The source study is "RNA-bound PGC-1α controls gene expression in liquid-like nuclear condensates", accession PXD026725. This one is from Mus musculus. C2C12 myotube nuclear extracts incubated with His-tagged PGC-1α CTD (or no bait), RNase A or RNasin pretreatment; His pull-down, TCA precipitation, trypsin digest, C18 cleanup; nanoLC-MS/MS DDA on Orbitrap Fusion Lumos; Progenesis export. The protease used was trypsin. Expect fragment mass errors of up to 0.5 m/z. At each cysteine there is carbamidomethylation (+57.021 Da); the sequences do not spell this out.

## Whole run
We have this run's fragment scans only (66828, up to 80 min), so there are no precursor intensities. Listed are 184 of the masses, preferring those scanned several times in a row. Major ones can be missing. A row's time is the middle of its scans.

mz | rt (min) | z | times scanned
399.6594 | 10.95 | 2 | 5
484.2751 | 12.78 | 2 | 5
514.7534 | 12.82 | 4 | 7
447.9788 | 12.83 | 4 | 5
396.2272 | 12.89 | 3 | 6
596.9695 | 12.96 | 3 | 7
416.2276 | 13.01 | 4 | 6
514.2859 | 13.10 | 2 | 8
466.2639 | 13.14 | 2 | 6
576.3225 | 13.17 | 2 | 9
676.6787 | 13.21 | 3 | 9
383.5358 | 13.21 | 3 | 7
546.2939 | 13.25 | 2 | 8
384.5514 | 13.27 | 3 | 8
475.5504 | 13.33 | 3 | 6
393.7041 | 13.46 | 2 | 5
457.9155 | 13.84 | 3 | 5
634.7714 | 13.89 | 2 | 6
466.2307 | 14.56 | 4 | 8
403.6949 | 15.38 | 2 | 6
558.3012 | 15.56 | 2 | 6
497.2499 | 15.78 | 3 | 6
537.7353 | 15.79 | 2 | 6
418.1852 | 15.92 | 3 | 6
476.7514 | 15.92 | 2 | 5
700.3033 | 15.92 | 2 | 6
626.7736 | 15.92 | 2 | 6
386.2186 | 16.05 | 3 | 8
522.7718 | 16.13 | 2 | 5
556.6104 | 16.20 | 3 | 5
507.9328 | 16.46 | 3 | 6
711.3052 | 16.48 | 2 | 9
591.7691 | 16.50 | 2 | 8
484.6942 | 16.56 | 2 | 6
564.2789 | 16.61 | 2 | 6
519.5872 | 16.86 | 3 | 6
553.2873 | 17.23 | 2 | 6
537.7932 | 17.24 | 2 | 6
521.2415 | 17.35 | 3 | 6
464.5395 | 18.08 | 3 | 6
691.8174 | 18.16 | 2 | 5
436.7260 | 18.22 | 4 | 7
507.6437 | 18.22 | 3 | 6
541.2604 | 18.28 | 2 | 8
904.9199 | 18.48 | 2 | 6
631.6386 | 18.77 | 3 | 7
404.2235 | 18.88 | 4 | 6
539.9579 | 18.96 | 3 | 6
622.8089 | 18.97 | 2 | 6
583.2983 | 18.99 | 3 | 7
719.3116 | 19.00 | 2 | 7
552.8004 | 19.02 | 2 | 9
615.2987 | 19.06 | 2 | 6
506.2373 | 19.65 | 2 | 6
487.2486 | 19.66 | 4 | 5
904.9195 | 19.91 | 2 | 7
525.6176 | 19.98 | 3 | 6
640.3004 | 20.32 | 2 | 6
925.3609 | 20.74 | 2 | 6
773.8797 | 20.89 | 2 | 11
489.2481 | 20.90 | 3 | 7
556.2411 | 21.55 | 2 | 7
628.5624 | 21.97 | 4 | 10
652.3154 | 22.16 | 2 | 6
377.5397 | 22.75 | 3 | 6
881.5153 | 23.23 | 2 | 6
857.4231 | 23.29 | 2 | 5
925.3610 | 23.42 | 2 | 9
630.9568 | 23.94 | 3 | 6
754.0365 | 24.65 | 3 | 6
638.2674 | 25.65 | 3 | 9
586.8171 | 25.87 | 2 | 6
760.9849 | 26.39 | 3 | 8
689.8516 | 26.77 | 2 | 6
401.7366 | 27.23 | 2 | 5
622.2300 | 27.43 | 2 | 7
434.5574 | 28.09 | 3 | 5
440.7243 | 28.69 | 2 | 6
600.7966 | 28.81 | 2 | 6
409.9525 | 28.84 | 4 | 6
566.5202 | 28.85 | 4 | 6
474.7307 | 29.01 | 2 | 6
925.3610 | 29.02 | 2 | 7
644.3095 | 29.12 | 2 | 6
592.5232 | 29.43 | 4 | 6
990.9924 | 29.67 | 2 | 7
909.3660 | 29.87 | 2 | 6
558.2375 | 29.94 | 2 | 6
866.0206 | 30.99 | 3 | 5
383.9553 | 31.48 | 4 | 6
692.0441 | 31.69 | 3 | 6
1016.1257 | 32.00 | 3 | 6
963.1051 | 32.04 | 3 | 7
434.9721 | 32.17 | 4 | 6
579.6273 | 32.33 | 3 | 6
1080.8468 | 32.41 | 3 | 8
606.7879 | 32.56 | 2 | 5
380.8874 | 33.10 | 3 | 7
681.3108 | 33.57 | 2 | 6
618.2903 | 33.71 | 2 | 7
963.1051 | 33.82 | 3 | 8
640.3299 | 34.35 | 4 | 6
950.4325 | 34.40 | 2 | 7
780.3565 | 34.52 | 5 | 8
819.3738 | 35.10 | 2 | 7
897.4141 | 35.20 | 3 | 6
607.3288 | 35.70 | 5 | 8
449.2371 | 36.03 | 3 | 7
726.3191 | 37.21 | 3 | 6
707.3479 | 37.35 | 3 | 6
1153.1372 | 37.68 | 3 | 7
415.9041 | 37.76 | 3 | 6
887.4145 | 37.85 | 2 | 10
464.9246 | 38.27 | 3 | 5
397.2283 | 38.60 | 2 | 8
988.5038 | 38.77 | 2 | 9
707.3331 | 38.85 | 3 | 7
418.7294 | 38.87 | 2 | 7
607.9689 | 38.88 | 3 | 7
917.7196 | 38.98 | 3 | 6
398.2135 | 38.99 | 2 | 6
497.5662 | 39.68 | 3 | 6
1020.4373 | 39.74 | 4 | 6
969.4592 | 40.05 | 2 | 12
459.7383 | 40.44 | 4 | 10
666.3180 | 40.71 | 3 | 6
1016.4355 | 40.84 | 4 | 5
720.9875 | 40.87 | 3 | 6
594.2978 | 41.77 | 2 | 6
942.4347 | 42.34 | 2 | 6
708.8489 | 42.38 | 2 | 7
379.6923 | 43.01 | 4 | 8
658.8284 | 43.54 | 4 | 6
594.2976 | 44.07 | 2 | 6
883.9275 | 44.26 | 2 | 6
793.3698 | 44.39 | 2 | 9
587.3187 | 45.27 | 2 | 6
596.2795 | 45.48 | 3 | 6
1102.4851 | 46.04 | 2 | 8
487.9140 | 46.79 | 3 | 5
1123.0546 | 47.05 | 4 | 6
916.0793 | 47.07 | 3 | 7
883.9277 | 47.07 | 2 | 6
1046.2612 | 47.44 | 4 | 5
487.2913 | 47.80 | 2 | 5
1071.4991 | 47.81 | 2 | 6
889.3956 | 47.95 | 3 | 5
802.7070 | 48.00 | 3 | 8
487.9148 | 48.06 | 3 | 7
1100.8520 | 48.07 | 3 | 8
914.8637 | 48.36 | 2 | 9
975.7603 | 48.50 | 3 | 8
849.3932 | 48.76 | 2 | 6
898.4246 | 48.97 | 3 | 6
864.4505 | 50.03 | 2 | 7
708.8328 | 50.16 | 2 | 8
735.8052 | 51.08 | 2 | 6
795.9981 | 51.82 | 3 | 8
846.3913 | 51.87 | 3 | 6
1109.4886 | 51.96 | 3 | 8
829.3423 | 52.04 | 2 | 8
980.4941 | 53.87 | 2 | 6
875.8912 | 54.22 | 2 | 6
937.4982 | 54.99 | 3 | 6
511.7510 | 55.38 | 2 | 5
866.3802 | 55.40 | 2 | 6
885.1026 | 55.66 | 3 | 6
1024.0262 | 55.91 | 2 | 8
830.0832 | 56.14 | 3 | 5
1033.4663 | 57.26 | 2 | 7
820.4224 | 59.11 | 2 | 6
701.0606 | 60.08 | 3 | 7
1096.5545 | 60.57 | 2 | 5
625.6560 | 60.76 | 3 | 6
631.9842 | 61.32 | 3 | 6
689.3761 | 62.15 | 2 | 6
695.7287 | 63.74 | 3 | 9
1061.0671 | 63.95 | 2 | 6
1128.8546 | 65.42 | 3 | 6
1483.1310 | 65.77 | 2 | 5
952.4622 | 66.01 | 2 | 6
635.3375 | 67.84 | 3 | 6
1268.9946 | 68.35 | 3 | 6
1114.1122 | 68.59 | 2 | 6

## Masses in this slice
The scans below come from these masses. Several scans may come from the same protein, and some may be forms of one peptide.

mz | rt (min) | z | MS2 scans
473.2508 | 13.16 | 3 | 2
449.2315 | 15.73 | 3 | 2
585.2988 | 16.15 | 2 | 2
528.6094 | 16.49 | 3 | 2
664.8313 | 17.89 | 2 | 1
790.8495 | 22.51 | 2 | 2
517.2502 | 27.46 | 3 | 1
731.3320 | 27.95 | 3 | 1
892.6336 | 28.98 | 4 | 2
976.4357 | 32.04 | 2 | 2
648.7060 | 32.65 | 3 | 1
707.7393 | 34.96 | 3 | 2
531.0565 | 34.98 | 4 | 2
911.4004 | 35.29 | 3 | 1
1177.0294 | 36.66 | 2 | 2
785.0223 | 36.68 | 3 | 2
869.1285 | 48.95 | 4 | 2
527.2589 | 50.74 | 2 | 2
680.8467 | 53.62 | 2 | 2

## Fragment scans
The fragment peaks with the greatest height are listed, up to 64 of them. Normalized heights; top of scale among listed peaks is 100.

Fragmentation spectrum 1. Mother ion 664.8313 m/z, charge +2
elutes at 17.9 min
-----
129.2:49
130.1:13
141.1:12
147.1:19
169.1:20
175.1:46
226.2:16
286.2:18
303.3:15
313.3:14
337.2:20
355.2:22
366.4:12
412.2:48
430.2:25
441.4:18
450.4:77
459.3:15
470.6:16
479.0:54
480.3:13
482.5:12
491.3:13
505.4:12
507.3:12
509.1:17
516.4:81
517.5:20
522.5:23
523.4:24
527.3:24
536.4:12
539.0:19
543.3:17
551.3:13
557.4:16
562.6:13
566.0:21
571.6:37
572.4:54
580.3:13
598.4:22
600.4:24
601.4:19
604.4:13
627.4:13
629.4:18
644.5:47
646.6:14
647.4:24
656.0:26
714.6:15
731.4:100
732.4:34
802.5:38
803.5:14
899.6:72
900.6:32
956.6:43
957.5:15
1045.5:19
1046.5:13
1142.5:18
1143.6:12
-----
Annotation: y1 = 175.1 | y2 = 303.3 | y4 = 459.3 | y5 = 516.4 | y6 = 644.5 | y7 = 731.4 | y7^2 = 366.4 | y8 = 802.5 | y9 = 899.6 | y9^2 = 450.4 | y10 = 956.6 | y10^2 = 479.0 | y11^2 = 522.5 | y12^2 = 566.0 | b3 = 286.2 | b5 = 430.2 | b6 = 527.3 | b7 = 598.4 | y6-17 = 627.4 | b4-18 = 355.2 | b5-18 = 412.2 | b7-18 = 580.3 | y4-18 or y9-18^2 = 441.4 | precursor-18^2 = 656.0 | y5+i = 517.5 | y7+i = 732.4 | y8+i = 803.5 | y9+i = 900.6 | y10+i = 957.5
What it could be: {"(pyro)-QSSSGPASQGGVKR": "99%"}
Source protein: Negative elongation factor E (Nelfe, P19426)

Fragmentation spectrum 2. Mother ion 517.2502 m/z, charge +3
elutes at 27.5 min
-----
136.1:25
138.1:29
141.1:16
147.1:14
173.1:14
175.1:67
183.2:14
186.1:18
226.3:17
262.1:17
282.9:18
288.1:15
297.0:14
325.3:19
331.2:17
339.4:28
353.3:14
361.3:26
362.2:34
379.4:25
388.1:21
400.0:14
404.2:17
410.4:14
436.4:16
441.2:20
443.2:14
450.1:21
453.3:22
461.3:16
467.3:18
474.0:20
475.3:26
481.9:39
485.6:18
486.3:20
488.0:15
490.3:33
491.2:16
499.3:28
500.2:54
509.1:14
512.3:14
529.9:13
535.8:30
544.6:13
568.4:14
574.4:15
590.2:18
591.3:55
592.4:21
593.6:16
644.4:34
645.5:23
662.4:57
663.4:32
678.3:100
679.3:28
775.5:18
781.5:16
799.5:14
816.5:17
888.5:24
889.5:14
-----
Annotation: y1 = 175.1 | y3 = 361.3 | y4 = 490.3 | y5 = 591.3 | y6 = 662.4 | y7 = 775.5 | b8 = 678.3 | b10 = 888.5 | y5+i = 592.4 | y6+i = 663.4 | b8+i = 679.3 | b10+i = 889.5
What it could be: {"GGSHPNAGPLATEADR": "99%"}
Source protein: Pleckstrin homology domain containing, family A member 5 (Plekha5, E9Q6H8)

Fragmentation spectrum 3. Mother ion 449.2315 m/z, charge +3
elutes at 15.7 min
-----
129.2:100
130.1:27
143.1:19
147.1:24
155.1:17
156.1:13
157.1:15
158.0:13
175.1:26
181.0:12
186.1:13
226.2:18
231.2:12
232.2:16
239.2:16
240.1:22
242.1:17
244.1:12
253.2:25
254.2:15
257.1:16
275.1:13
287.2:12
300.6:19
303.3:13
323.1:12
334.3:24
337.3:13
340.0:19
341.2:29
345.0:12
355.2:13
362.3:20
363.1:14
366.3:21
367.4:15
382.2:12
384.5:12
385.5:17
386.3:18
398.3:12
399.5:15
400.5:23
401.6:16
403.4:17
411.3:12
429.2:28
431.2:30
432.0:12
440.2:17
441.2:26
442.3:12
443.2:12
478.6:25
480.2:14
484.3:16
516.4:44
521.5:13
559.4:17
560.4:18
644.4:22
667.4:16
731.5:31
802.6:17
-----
Against scan 1, this peptide measures about 17.02 Da heavier. Shared peaks include that scan's y1, y5, y6, y7, y7^2 and y8.
Annotation: y1 = 175.1 | y5 = 516.4 | y6 = 644.4 | y7 = 731.5 | y7^2 = 366.3 | y8 = 802.6 | b5-18 = 429.2 | y2 or b3 = 303.3
What it could be: {"QSSSGPASQGGVKR": "95%"}
Source protein: Negative elongation factor E (Nelfe, P19426)

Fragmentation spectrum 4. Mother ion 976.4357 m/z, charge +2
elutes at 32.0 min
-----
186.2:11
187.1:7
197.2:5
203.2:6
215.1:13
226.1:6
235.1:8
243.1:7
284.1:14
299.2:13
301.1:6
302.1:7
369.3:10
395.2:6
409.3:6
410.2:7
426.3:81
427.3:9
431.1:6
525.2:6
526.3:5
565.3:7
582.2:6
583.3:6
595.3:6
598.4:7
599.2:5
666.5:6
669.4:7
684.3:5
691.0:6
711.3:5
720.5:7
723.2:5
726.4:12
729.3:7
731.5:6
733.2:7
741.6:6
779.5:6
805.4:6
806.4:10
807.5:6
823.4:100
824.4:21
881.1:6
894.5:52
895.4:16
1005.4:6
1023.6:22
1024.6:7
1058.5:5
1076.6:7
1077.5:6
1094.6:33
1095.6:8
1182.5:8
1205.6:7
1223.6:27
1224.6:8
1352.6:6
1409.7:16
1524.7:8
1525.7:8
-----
Annotation: y3 = 369.3 | y4 = 426.3 | y6 = 598.4 | y7 = 669.4 | y8 = 726.4 | y9 = 823.4 | y10 = 894.5 | y11 = 1023.6 | y12 = 1094.6 | y13 = 1223.6 | y15 = 1409.7 | y16 = 1524.7 | b2 = 243.1 | b7 = 729.3 | b10 = 1058.5 | y4-17 = 409.3 | y9-18 = 805.4 | y9-17 = 806.4 | y12-18 = 1076.6 | y13-18 = 1205.6 | b2-17 = 226.1 | b4-18 = 410.2 | b5-18 = 525.2 | b7-18 = 711.3 | a2 = 215.1 | y4+i = 427.3 | y9-17+i = 807.5 | y9+i = 824.4 | y10+i = 895.4 | y11+i = 1024.6 | y12+i = 1095.6 | y13+i = 1224.6 | y16+i = 1525.7
What it could be: {"ELGQDGEEAEAPGAGDGPPR": "99%"}
Source protein: Negative elongation factor E (Nelfe, P19426)

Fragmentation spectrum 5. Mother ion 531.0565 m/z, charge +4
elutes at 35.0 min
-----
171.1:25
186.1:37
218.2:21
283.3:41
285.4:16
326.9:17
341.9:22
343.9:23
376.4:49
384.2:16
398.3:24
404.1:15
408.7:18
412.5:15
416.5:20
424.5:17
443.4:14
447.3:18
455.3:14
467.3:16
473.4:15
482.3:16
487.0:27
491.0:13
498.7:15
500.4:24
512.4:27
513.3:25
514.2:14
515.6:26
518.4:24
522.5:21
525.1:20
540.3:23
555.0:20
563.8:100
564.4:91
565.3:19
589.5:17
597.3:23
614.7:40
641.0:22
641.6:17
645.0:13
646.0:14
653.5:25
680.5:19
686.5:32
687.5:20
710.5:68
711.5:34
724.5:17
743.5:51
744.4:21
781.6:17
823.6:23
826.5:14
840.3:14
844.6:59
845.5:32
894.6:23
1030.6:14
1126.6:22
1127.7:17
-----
Annotation: y2 = 218.2 | y4 = 447.3 | y5 = 518.4 | y6 = 589.5 | y7 = 686.5 | y8 = 743.5 | y9 = 844.6 | y10^2 = 487.0 | y11^2 = 515.6 | y12 = 1126.6 | y12^2 = 563.8 | y12^3 = 376.4 | y13^2 = 614.7 | y18^2 = 840.3 | b2 = 171.1 | b5 = 443.4 | b6 = 500.4 | b7 = 597.3 | b8 = 710.5 | b9 = 823.6 | b9^2 = 412.5 | b10 = 894.6 | b11^2 = 498.7 | y9-18 = 826.5 | b6-18 = 482.3 | y7^2 or y11^3 = 343.9 | b8+i = 711.5 | y8+i = 744.4 | y9+i = 845.5 | y12+i = 1127.7
What it could be: {"GISGKGPILATPGKTGPAATQAK": "99%"}
Source protein: Treacle protein (Tcof1, O08784)

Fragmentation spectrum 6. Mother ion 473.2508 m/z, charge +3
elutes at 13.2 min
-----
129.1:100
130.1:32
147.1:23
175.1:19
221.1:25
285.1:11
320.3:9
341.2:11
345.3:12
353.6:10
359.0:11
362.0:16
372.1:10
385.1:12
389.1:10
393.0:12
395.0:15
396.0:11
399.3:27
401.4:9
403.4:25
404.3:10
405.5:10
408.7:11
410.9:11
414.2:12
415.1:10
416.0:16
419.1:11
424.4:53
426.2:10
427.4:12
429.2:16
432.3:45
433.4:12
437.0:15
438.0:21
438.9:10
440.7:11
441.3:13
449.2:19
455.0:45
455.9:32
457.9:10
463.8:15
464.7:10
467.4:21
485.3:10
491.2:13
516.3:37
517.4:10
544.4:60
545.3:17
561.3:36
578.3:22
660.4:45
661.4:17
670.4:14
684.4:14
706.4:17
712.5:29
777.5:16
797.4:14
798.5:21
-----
Annotation: y1 = 147.1 | y4 = 449.2 | y5 = 578.3 | y6 = 706.4 | y7 = 777.5 | y8^2 = 438.0 | b3 = 285.1 | b6 = 544.4 | b8 = 712.5 | b10^2 = 485.3 | y1-18 = 129.1 | precursor-18^3 = 467.4 | b6+i = 545.3
What it could be: {"ARGTSAPAKESSQK": "99%"}
Source protein: Treacle protein (Tcof1, O08784)

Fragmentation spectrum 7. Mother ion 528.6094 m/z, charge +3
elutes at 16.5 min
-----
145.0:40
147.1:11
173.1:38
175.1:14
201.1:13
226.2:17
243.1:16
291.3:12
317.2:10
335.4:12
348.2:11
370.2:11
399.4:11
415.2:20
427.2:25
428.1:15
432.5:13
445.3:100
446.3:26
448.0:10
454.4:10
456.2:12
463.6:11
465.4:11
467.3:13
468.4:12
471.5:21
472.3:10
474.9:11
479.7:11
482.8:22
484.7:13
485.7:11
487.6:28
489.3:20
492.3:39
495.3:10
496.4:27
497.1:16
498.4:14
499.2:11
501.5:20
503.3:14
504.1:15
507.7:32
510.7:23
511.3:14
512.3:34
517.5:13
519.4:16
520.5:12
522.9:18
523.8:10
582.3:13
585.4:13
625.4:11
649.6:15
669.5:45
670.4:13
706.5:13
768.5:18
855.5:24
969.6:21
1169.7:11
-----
Annotation: y1 = 147.1 | y3 = 291.3 | y4 = 348.2 | y5 = 445.3 | y6 = 582.3 | y7 = 669.5 | y7^2 = 335.4 | y8 = 768.5 | y9 = 855.5 | y10 = 969.6 | y12 = 1169.7 | y12^2 = 585.4 | y13^2 = 649.6 | y14^2 = 706.5 | b2 = 173.1 | b5-18 = 498.4 | a2 = 145.0 | precursor-18^3 = 522.9 | y5+i = 446.3 | y7+i = 670.4
What it could be: {"TANKTVNSVSHPGSGK": "99%"}
Source protein: Treacle protein (Tcof1, O08784)

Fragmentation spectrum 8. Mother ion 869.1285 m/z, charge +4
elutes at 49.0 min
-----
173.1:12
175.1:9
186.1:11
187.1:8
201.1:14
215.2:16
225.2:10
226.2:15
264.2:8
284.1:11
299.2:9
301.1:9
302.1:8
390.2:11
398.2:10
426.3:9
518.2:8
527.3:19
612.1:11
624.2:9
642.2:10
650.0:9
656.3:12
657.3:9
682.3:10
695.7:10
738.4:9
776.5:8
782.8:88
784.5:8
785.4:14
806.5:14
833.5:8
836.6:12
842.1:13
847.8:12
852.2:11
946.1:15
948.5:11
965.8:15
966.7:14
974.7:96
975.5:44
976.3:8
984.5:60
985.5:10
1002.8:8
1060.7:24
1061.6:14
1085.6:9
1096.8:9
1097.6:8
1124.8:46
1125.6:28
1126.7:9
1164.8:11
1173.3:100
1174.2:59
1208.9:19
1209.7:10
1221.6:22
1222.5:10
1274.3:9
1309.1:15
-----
Annotation: y1 = 175.1 | y4 = 390.2 | y5 = 527.3 | y5^2 = 264.2 | y6 = 656.3 | y7 = 785.4 | y8 = 948.5 | y9^2 = 518.2 | y10 = 1221.6 | y16^2 = 946.1 | y17^2 = 974.7 | y21^2 = 1124.8 | y22^2 = 1173.3 | y22^3 = 782.8 | y23^2 = 1208.9 | y25^2 = 1309.1 | b2-18 = 225.2 | a2 = 215.2 | y19^2 or b22-18^2 = 1060.7 | y10+i = 1222.5
What it could be: {"ELGQDGEEAEAPGAGDGPPRGFDWSYEEHGSAR": "90%"}
Source protein: Negative elongation factor E (Nelfe, P19426)

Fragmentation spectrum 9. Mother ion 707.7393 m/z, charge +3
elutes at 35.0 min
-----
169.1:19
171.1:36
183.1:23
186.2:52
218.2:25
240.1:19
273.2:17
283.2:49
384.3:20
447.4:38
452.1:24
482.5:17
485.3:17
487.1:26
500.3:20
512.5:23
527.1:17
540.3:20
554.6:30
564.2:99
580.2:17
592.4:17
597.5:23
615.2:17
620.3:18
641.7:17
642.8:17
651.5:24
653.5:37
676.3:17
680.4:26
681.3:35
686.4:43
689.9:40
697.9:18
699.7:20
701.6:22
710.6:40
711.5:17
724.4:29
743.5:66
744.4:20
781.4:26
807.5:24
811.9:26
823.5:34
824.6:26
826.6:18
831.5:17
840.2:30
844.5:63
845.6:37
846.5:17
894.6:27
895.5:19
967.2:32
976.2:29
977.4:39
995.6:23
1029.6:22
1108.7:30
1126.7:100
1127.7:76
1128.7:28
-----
The same neutral mass as scan 5, in a different charge state and at about the same time. The peaks in common include that scan's y2, y4, y7, y8, y9, y12, y12^2 and y18^2.
Annotation: y2 = 218.2 | y4 = 447.4 | y7 = 686.4 | y8 = 743.5 | y9 = 844.5 | y11 = 1029.6 | y12 = 1126.7 | y12^2 = 564.2 | y17^2 = 811.9 | y18^2 = 840.2 | y21^2 = 976.2 | b2 = 171.1 | b6 = 500.3 | b8 = 710.6 | b9 = 823.5 | b10 = 894.6 | b11 = 995.6 | b15^2 = 689.9 | y12-18 = 1108.7 | b3-18 = 240.1 | b8+i = 711.5 | y8+i = 744.4 | y9+i = 845.6 | b10+i = 895.5 | y12+i = 1127.7
What it could be: {"GISGKGPILATPGKTGPAATQAK": "99%"}
Source protein: Treacle protein (Tcof1, O08784)

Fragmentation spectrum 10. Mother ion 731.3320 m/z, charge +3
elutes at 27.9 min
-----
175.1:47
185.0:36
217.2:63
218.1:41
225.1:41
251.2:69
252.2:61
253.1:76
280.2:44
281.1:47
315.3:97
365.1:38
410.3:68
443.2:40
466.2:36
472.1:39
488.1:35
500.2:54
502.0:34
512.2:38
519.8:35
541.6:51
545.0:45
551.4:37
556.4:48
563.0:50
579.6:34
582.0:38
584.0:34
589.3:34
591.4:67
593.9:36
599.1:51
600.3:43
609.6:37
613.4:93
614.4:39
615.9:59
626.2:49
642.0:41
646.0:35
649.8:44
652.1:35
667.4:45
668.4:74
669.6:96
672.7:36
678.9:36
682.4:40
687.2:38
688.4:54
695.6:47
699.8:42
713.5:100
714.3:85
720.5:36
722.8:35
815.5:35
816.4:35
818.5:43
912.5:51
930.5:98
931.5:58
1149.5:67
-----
Annotation: y3 = 315.3 | y6 = 556.4 | y7 = 613.4 | y9 = 815.5 | y10 = 930.5 | b5^2 = 280.2 | b6 = 688.4 | b11 = 1149.5 | y7+i = 614.4 | y10+i = 931.5
What it could be: {"KEDVSESSSAELDSDGPGSPAK": "99%"}
Source protein: Treacle protein (Tcof1, O08784)

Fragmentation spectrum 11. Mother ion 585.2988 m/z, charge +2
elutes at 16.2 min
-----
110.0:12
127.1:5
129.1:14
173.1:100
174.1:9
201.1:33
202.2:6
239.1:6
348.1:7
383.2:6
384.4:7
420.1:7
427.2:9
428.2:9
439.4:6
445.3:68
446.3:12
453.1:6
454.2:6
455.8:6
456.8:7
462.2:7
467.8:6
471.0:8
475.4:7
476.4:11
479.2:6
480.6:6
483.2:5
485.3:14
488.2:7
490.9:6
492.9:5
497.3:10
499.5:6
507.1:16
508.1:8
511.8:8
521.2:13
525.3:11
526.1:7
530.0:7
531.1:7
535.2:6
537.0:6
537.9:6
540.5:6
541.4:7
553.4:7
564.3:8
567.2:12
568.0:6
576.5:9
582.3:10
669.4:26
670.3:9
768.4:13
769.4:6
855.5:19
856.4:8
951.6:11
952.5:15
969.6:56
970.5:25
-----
Compared with scan 7, this peptide measures about 414.22 Da lighter. The peaks in common include scan 7's y4, y5, y6, y7, y8, y9 and y10.
Annotation: y4 = 348.1 | y5 = 445.3 | y6 = 582.3 | y7 = 669.4 | y8 = 768.4 | y9 = 855.5 | y10 = 969.6 | y10^2 = 485.3 | b2 = 201.1 | y1-18 = 129.1 | y5-18 = 427.2 | y6-18 = 564.3 | y10-18 = 951.6 | y10-17 = 952.5 | y10-18^2 = 476.4 | b4-18 = 384.4 | a2 = 173.1 | y5-17 or y9^2 = 428.2 | precursor-18^2 = 576.5 | immonium H = 110.0 | y5+i = 446.3 | y7+i = 670.3 | y8+i = 769.4 | y9+i = 856.4 | y10+i = 970.5
What it could be: {"TVNSVSHPGSGK": "99%"}
Source protein: Treacle protein (Tcof1, O08784)

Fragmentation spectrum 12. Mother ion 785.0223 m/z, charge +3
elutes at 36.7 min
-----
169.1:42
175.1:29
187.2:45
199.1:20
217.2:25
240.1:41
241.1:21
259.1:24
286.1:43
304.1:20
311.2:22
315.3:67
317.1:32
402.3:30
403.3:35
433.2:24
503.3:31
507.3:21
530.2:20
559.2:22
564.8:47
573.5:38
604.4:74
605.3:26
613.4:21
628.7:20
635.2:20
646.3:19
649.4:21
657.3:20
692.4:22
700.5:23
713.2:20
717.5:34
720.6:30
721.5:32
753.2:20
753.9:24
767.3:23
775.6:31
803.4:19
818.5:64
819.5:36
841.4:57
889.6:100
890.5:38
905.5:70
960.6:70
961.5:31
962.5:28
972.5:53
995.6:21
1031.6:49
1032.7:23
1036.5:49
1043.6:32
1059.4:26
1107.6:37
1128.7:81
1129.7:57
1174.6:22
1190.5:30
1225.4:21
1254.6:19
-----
Annotation: y3 = 315.3 | y4 = 402.3 | y5 = 503.3 | y6 = 604.4 | y7 = 717.5 | y8 = 818.5 | y9 = 889.6 | y10 = 960.6 | y11 = 1031.6 | y12 = 1128.7 | y12^2 = 564.8 | b2 = 175.1 | b3 = 304.1 | b4 = 433.2 | b4^2 = 217.2 | b12 = 1225.4 | b12^2 = 613.4 | b22-18^2 = 1059.4 | y6+i = 605.3 | y8+i = 819.5 | y9+i = 890.5 | y10+i = 961.5 | y11+i = 1032.7 | y12+i = 1129.7
What it could be: {"SSEESESDSGETPAAATLTTSPAK": "99%"}
Source protein: Treacle protein (Tcof1, O08784)

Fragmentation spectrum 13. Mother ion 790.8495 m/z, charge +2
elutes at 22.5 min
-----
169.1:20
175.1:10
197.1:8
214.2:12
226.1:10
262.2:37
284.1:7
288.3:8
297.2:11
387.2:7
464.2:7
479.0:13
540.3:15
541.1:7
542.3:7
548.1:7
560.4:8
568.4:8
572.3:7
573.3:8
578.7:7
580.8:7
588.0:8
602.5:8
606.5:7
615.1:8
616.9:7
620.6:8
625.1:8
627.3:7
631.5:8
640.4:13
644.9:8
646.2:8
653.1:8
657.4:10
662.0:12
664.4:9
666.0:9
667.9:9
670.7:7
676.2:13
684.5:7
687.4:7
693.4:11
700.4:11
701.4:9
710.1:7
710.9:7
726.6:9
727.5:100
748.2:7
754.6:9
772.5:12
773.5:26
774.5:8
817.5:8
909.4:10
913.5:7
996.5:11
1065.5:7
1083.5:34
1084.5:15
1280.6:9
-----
Annotation: y5 = 606.5 | y6 = 693.4 | y8 = 909.4 | y9 = 996.5 | y10 = 1083.5 | y10^2 = 542.3 | y12^2 = 640.4 | y3-17 = 387.2 | y6-17 = 676.2 | y10-18 = 1065.5 | b2-18 = 169.1 | b3-18 = 284.1 | y10+i = 1084.5
What it could be: {"VSDPVSSSESSDQEK": "90%"}
Source protein: Treacle protein (Tcof1, O08784)

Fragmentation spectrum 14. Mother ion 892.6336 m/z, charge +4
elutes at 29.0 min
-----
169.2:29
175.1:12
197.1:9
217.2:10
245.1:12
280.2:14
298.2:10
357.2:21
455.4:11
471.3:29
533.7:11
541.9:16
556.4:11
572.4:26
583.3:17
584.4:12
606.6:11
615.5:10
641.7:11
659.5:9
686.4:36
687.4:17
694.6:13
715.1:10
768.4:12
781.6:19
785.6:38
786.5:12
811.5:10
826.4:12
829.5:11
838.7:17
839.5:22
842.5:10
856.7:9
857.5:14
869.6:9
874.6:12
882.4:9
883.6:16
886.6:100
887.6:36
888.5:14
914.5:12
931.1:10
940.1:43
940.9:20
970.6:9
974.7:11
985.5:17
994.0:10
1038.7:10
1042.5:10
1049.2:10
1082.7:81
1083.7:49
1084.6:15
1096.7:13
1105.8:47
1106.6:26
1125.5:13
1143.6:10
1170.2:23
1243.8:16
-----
Annotation: y1 = 175.1 | y4 = 471.3 | y6 = 686.4 | y7 = 785.6 | y8 = 886.6 | y9 = 985.5 | y10 = 1082.7 | y10^2 = 541.9 | y11^2 = 615.5 | b3 = 357.2 | b5 = 583.3 | b7 = 826.4 | b9 = 1042.5 | b10 = 1143.6 | b12^2 = 659.5 | b14^2 = 781.6 | b16^2 = 882.4 | b17^2 = 940.1 | b20^2 = 1105.8 | b21^2 = 1170.2 | b22^2 = 1243.8 | y7-17 = 768.4 | b17-18^2 = 931.1 | b20-18^2 = 1096.7 | y5 or b10^2 = 572.4 | y6+i = 687.4 | y7+i = 786.5 | y8+i = 887.6 | y10+i = 1083.7
What it could be: {"AERPEKDSETSSEDDSDSEDEM(ox)PVTVNTPQAR": "99%"}
Source protein: Treacle protein (Tcof1, O08784)

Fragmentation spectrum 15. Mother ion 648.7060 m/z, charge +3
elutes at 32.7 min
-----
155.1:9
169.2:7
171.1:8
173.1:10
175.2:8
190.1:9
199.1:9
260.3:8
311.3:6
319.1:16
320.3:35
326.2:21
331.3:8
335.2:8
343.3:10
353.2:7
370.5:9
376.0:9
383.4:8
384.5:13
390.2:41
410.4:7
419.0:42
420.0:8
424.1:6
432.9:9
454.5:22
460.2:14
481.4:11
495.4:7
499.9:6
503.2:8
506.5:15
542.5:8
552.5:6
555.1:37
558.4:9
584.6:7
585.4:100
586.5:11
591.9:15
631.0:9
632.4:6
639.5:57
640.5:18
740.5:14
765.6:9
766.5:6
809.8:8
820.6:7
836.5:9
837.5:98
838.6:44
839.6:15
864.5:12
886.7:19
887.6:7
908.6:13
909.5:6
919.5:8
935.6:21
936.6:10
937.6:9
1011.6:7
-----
Annotation: y1 = 175.2 | y3 = 343.3 | y5 = 542.5 | y6 = 639.5 | y6^2 = 320.3 | y7 = 740.5 | y8 = 837.5 | y9 = 908.6 | y16^2 = 809.8 | y18^2 = 886.7 | b2 = 173.1 | b5 = 424.1 | y3-17 = 326.2 | y8-17 = 820.6 | y10-18^2 = 495.4 | y11-18^2 = 552.5 | b2-18 = 155.1 | b10-18 = 919.5 | y6+i = 640.5 | y8+i = 838.6 | y9+i = 909.5
What it could be: {"TAPGPTKLGNVAPTPAKPAR": "99%"}
Source protein: Treacle protein (Tcof1, O08784)

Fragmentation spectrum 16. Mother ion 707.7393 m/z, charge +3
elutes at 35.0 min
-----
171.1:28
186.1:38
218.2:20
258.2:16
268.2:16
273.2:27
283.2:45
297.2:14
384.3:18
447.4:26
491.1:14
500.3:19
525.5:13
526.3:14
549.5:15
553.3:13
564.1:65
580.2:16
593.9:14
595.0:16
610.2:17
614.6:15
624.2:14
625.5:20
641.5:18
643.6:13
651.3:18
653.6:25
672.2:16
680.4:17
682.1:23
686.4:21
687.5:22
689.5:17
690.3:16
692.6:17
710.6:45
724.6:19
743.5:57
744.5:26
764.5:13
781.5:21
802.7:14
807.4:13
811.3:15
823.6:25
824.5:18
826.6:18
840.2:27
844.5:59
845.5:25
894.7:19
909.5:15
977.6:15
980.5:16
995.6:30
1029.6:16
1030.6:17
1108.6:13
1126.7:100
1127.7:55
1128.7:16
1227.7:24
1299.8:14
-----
The same precursor as scan 9 and at about the same time. The peaks in common include scan 9's y4, y7, y8, y9, y11, y12, y12^2 and y18^2.
Annotation: y2 = 218.2 | y4 = 447.4 | y7 = 686.4 | y8 = 743.5 | y9 = 844.5 | y11 = 1029.6 | y12 = 1126.7 | y12^2 = 564.1 | y13 = 1227.7 | y13^2 = 614.6 | y18^2 = 840.2 | b2 = 171.1 | b3 = 258.2 | b6 = 500.3 | b8 = 710.6 | b9 = 823.6 | b10 = 894.7 | b11 = 995.6 | y12-18 = 1108.6 | b4-18 = 297.2 | b11-18 = 977.6 | b18^2 or y17-18^2 = 802.7 | y8+i = 744.5 | y9+i = 845.5 | y12+i = 1127.7
What it could be: {"GISGKGPILATPGKTGPAATQAK": "99%"}
Source protein: Treacle protein (Tcof1, O08784)

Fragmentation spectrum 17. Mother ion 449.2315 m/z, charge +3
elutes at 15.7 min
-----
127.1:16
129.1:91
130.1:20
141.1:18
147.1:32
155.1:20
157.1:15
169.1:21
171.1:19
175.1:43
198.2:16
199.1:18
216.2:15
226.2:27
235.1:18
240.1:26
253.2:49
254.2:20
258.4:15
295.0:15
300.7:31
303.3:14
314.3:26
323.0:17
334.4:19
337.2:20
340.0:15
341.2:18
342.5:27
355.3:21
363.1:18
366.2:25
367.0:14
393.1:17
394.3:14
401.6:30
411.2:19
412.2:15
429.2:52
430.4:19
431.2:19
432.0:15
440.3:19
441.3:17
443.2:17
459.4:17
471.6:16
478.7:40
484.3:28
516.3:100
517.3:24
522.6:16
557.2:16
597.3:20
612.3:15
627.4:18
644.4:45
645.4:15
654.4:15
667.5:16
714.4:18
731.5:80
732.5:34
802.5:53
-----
The same precursor as scan 3 and at about the same time. Recurring here: that scan's y1, y5, y6, y7, y7^2 and y8.
Annotation: y1 = 175.1 | y2 = 303.3 | y4 = 459.4 | y5 = 516.3 | y6 = 644.4 | y7 = 731.5 | y7^2 = 366.2 | y8 = 802.5 | y9^3 = 300.7 | y10^2 = 478.7 | y6-17 = 627.4 | b2-17 = 199.1 | b5-18 = 429.2 | b7-18 = 597.3 | y11^2 or b12^2 = 522.6 | b5-18+i = 430.4 | y5+i = 517.3 | y6+i = 645.4 | y7+i = 732.5
What it could be: {"QSSSGPASQGGVKR": "99%"}
Source protein: Negative elongation factor E (Nelfe, P19426)

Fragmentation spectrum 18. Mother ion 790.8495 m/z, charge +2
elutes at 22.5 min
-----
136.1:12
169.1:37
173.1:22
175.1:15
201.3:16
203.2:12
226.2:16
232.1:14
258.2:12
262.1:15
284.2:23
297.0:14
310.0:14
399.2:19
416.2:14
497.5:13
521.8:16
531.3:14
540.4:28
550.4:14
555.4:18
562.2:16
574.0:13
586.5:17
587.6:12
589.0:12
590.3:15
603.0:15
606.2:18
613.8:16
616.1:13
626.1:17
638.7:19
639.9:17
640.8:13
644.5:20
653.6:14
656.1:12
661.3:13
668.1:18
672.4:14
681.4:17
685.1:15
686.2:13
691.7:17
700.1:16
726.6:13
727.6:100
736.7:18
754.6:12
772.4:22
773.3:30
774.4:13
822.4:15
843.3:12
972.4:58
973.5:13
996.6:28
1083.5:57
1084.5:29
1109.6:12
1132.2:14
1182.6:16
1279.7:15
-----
Same precursor as scan 13 and at about the same time. Recurring here: that scan's y5, y9 and y10.
Annotation: y5 = 606.2 | y7 = 822.4 | y9 = 996.6 | y10 = 1083.5 | y11 = 1182.6 | y12 = 1279.7 | b4 = 399.2 | b7 = 672.4 | y2-18 = 258.2 | b2-18 = 169.1 | b3-18 = 284.2 | y10+i = 1084.5
What it could be: {"VSDPVSSSESSDQEK": "99%"}
Source protein: Treacle protein (Tcof1, O08784)

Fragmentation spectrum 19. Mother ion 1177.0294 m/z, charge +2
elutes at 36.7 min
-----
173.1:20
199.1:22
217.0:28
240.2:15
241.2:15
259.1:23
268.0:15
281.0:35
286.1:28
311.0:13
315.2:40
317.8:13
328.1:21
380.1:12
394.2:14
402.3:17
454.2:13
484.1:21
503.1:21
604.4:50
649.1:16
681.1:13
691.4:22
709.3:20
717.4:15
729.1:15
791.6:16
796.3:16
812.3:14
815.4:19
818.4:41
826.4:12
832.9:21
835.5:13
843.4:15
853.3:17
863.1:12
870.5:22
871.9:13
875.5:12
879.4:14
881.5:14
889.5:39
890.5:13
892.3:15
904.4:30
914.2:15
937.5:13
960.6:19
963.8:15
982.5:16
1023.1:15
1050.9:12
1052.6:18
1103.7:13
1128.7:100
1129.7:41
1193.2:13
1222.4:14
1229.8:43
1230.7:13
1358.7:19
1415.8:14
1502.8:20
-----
Same neutral mass as scan 12, in a different charge state and at about the same time. Shared peaks include scan 12's y3, y4, y6, y7, y8, y9, y10 and y12.
Annotation: y3 = 315.2 | y4 = 402.3 | y6 = 604.4 | y7 = 717.4 | y8 = 818.4 | y9 = 889.5 | y10 = 960.6 | y12 = 1128.7 | y13 = 1229.8 | y14 = 1358.7 | y15 = 1415.8 | y16 = 1502.8 | b6 = 649.1 | b3-18 = 286.1 | y9+i = 890.5 | y12+i = 1129.7 | y13+i = 1230.7
What it could be: {"SSEESESDSGETPAAATLTTSPAK": "99%"}
Source protein: Treacle protein (Tcof1, O08784)

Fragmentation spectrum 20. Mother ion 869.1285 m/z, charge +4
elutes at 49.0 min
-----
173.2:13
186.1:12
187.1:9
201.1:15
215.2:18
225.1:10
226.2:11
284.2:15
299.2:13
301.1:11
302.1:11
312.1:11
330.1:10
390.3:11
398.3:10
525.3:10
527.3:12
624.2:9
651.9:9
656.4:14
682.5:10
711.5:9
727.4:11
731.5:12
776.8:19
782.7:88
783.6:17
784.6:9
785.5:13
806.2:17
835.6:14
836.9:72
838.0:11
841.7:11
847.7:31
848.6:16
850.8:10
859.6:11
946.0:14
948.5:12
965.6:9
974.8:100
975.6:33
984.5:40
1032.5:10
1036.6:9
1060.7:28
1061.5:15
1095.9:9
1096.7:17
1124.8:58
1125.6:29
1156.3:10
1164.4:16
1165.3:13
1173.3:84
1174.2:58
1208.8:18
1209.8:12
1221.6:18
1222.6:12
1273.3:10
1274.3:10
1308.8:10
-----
The same precursor as scan 8 and at about the same time. Recurring here: scan 8's y10, y16^2, y17^2, y21^2, y22^2, y22^3, y23^2 and y25^2.
Annotation: y4 = 390.3 | y5 = 527.3 | y6 = 656.4 | y7 = 785.5 | y8 = 948.5 | y10 = 1221.6 | y16^2 = 946.0 | y17^2 = 974.8 | y20^2 = 1095.9 | y21^2 = 1124.8 | y22^2 = 1173.3 | y22^3 = 782.7 | y23^2 = 1208.8 | y23^3 = 806.2 | y24^2 = 1273.3 | y25^2 = 1308.8 | b2-18 = 225.1 | b5-18 = 525.3 | a2 = 215.2 | y19^2 or b22-18^2 = 1060.7 | y10+i = 1222.6
What it could be: {"ELGQDGEEAEAPGAGDGPPRGFDWSYEEHGSAR": "99%"}
Source protein: Negative elongation factor E (Nelfe, P19426)

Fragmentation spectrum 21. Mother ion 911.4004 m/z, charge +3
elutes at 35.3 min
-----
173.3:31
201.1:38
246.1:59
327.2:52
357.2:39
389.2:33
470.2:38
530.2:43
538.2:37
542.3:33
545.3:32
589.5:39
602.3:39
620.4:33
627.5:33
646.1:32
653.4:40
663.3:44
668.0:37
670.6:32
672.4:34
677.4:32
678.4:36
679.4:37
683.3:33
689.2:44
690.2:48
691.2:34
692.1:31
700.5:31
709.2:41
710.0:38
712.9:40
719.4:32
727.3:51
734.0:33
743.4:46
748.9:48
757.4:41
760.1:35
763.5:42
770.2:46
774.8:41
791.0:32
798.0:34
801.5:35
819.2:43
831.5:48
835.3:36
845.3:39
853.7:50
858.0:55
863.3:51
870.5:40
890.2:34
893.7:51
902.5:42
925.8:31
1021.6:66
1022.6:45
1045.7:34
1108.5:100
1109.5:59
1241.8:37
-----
Annotation: y6 = 690.2 | y7 = 819.2 | y9 = 1021.6 | y10 = 1108.5 | b16^2 = 712.9 | y2 or b3 = 246.1 | y9+i = 1022.6 | y10+i = 1109.5
What it could be: {"SGTVSAGQGSSSSEDSSISSDETDVEVK": "90%"}
Source protein: Treacle protein (Tcof1, O08784)

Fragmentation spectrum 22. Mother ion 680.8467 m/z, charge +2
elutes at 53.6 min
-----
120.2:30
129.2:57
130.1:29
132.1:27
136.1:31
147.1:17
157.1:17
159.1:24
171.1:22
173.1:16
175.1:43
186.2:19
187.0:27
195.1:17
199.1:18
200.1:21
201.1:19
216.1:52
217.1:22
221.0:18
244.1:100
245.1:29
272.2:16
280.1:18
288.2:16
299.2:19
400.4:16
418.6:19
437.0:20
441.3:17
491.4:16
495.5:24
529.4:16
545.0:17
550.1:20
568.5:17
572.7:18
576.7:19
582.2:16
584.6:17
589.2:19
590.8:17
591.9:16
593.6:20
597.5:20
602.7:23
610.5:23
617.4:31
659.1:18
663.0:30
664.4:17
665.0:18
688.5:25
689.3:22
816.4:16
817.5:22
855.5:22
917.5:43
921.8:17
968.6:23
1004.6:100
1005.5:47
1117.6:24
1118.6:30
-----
Annotation: y1 = 175.1 | y5 = 617.4 | y6 = 688.5 | y7 = 816.4 | y8 = 917.5 | y9 = 1004.6 | y10 = 1117.6 | b2 = 244.1 | y1-18 = 157.1 | a2 = 216.1 | immonium W = 159.1 | y9+i = 1005.5
What it could be: {"GWLSTQAAELER": "95%"}
Source protein: Nestin (Nes, Q6P5H2)

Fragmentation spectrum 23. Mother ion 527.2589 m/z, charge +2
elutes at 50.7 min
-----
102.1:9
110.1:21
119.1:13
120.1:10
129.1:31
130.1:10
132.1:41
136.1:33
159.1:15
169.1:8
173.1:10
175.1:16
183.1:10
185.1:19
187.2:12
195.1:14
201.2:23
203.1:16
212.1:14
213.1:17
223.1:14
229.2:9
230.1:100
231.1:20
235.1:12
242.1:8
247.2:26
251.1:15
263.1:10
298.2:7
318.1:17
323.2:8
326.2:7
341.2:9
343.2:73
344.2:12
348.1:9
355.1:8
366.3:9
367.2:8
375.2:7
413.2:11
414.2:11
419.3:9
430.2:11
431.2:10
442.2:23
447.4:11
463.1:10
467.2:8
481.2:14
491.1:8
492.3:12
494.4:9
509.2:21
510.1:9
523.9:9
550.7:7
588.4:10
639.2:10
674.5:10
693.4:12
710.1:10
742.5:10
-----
Annotation: y1 = 132.1 | y2 = 247.2 | b2 = 230.1 | b3 = 343.2 | b4 = 442.2 | y2-18 = 229.2 | b2-18 = 212.1 | b2-17 = 213.1 | b3-17 = 326.2 | immonium Y = 136.1
What it could be: {"TQIVYSDDL": "99%"}
Source protein: Negative elongation factor E (Nelfe, P19426)

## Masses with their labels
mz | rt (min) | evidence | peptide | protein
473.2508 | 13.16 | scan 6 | ARGTSAPAKESSQK | Tcof1
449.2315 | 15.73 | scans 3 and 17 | QSSSGPASQGGVKR | Nelfe
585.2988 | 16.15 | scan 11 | TVNSVSHPGSGK | Tcof1
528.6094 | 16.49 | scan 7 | TANKTVNSVSHPGSGK | Tcof1
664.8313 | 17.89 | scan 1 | (pyro)-QSSSGPASQGGVKR | Nelfe
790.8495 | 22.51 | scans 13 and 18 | VSDPVSSSESSDQEK | Tcof1
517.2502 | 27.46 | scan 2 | GGSHPNAGPLATEADR | Plekha5
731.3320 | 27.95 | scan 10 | KEDVSESSSAELDSDGPGSPAK | Tcof1
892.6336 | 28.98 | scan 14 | AERPEKDSETSSEDDSDSEDEM(ox)PVTVNTPQAR | Tcof1
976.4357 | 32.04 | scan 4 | ELGQDGEEAEAPGAGDGPPR | Nelfe
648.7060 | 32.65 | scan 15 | TAPGPTKLGNVAPTPAKPAR | Tcof1
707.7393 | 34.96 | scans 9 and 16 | GISGKGPILATPGKTGPAATQAK | Tcof1
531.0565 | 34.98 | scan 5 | GISGKGPILATPGKTGPAATQAK | Tcof1
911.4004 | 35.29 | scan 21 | SGTVSAGQGSSSSEDSSISSDETDVEVK | Tcof1
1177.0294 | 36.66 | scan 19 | SSEESESDSGETPAAATLTTSPAK | Tcof1
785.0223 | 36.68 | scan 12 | SSEESESDSGETPAAATLTTSPAK | Tcof1
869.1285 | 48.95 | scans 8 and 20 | ELGQDGEEAEAPGAGDGPPRGFDWSYEEHGSAR | Nelfe
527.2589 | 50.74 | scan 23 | TQIVYSDDL | Nelfe
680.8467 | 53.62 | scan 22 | GWLSTQAAELER | Nes

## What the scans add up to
- Scans 1, 3, 4, 8, 17, 20 and 23: 4 peptides of Negative elongation factor E (Nelfe, P19426). These scans cover residues 35-48, 145-177 and 367-375 of its 375 residues.
- Scans 5, 6, 7, 9, 10, 11, 12, 13, 14, 15, 16, 18, 19 and 21: 10 peptides of Treacle protein (Tcof1, O08784). These scans cover residues 78-92, 129-144, 186-213, 235-254, 314-368, 376-389, 413-436 and 481-502 of its 1320 residues.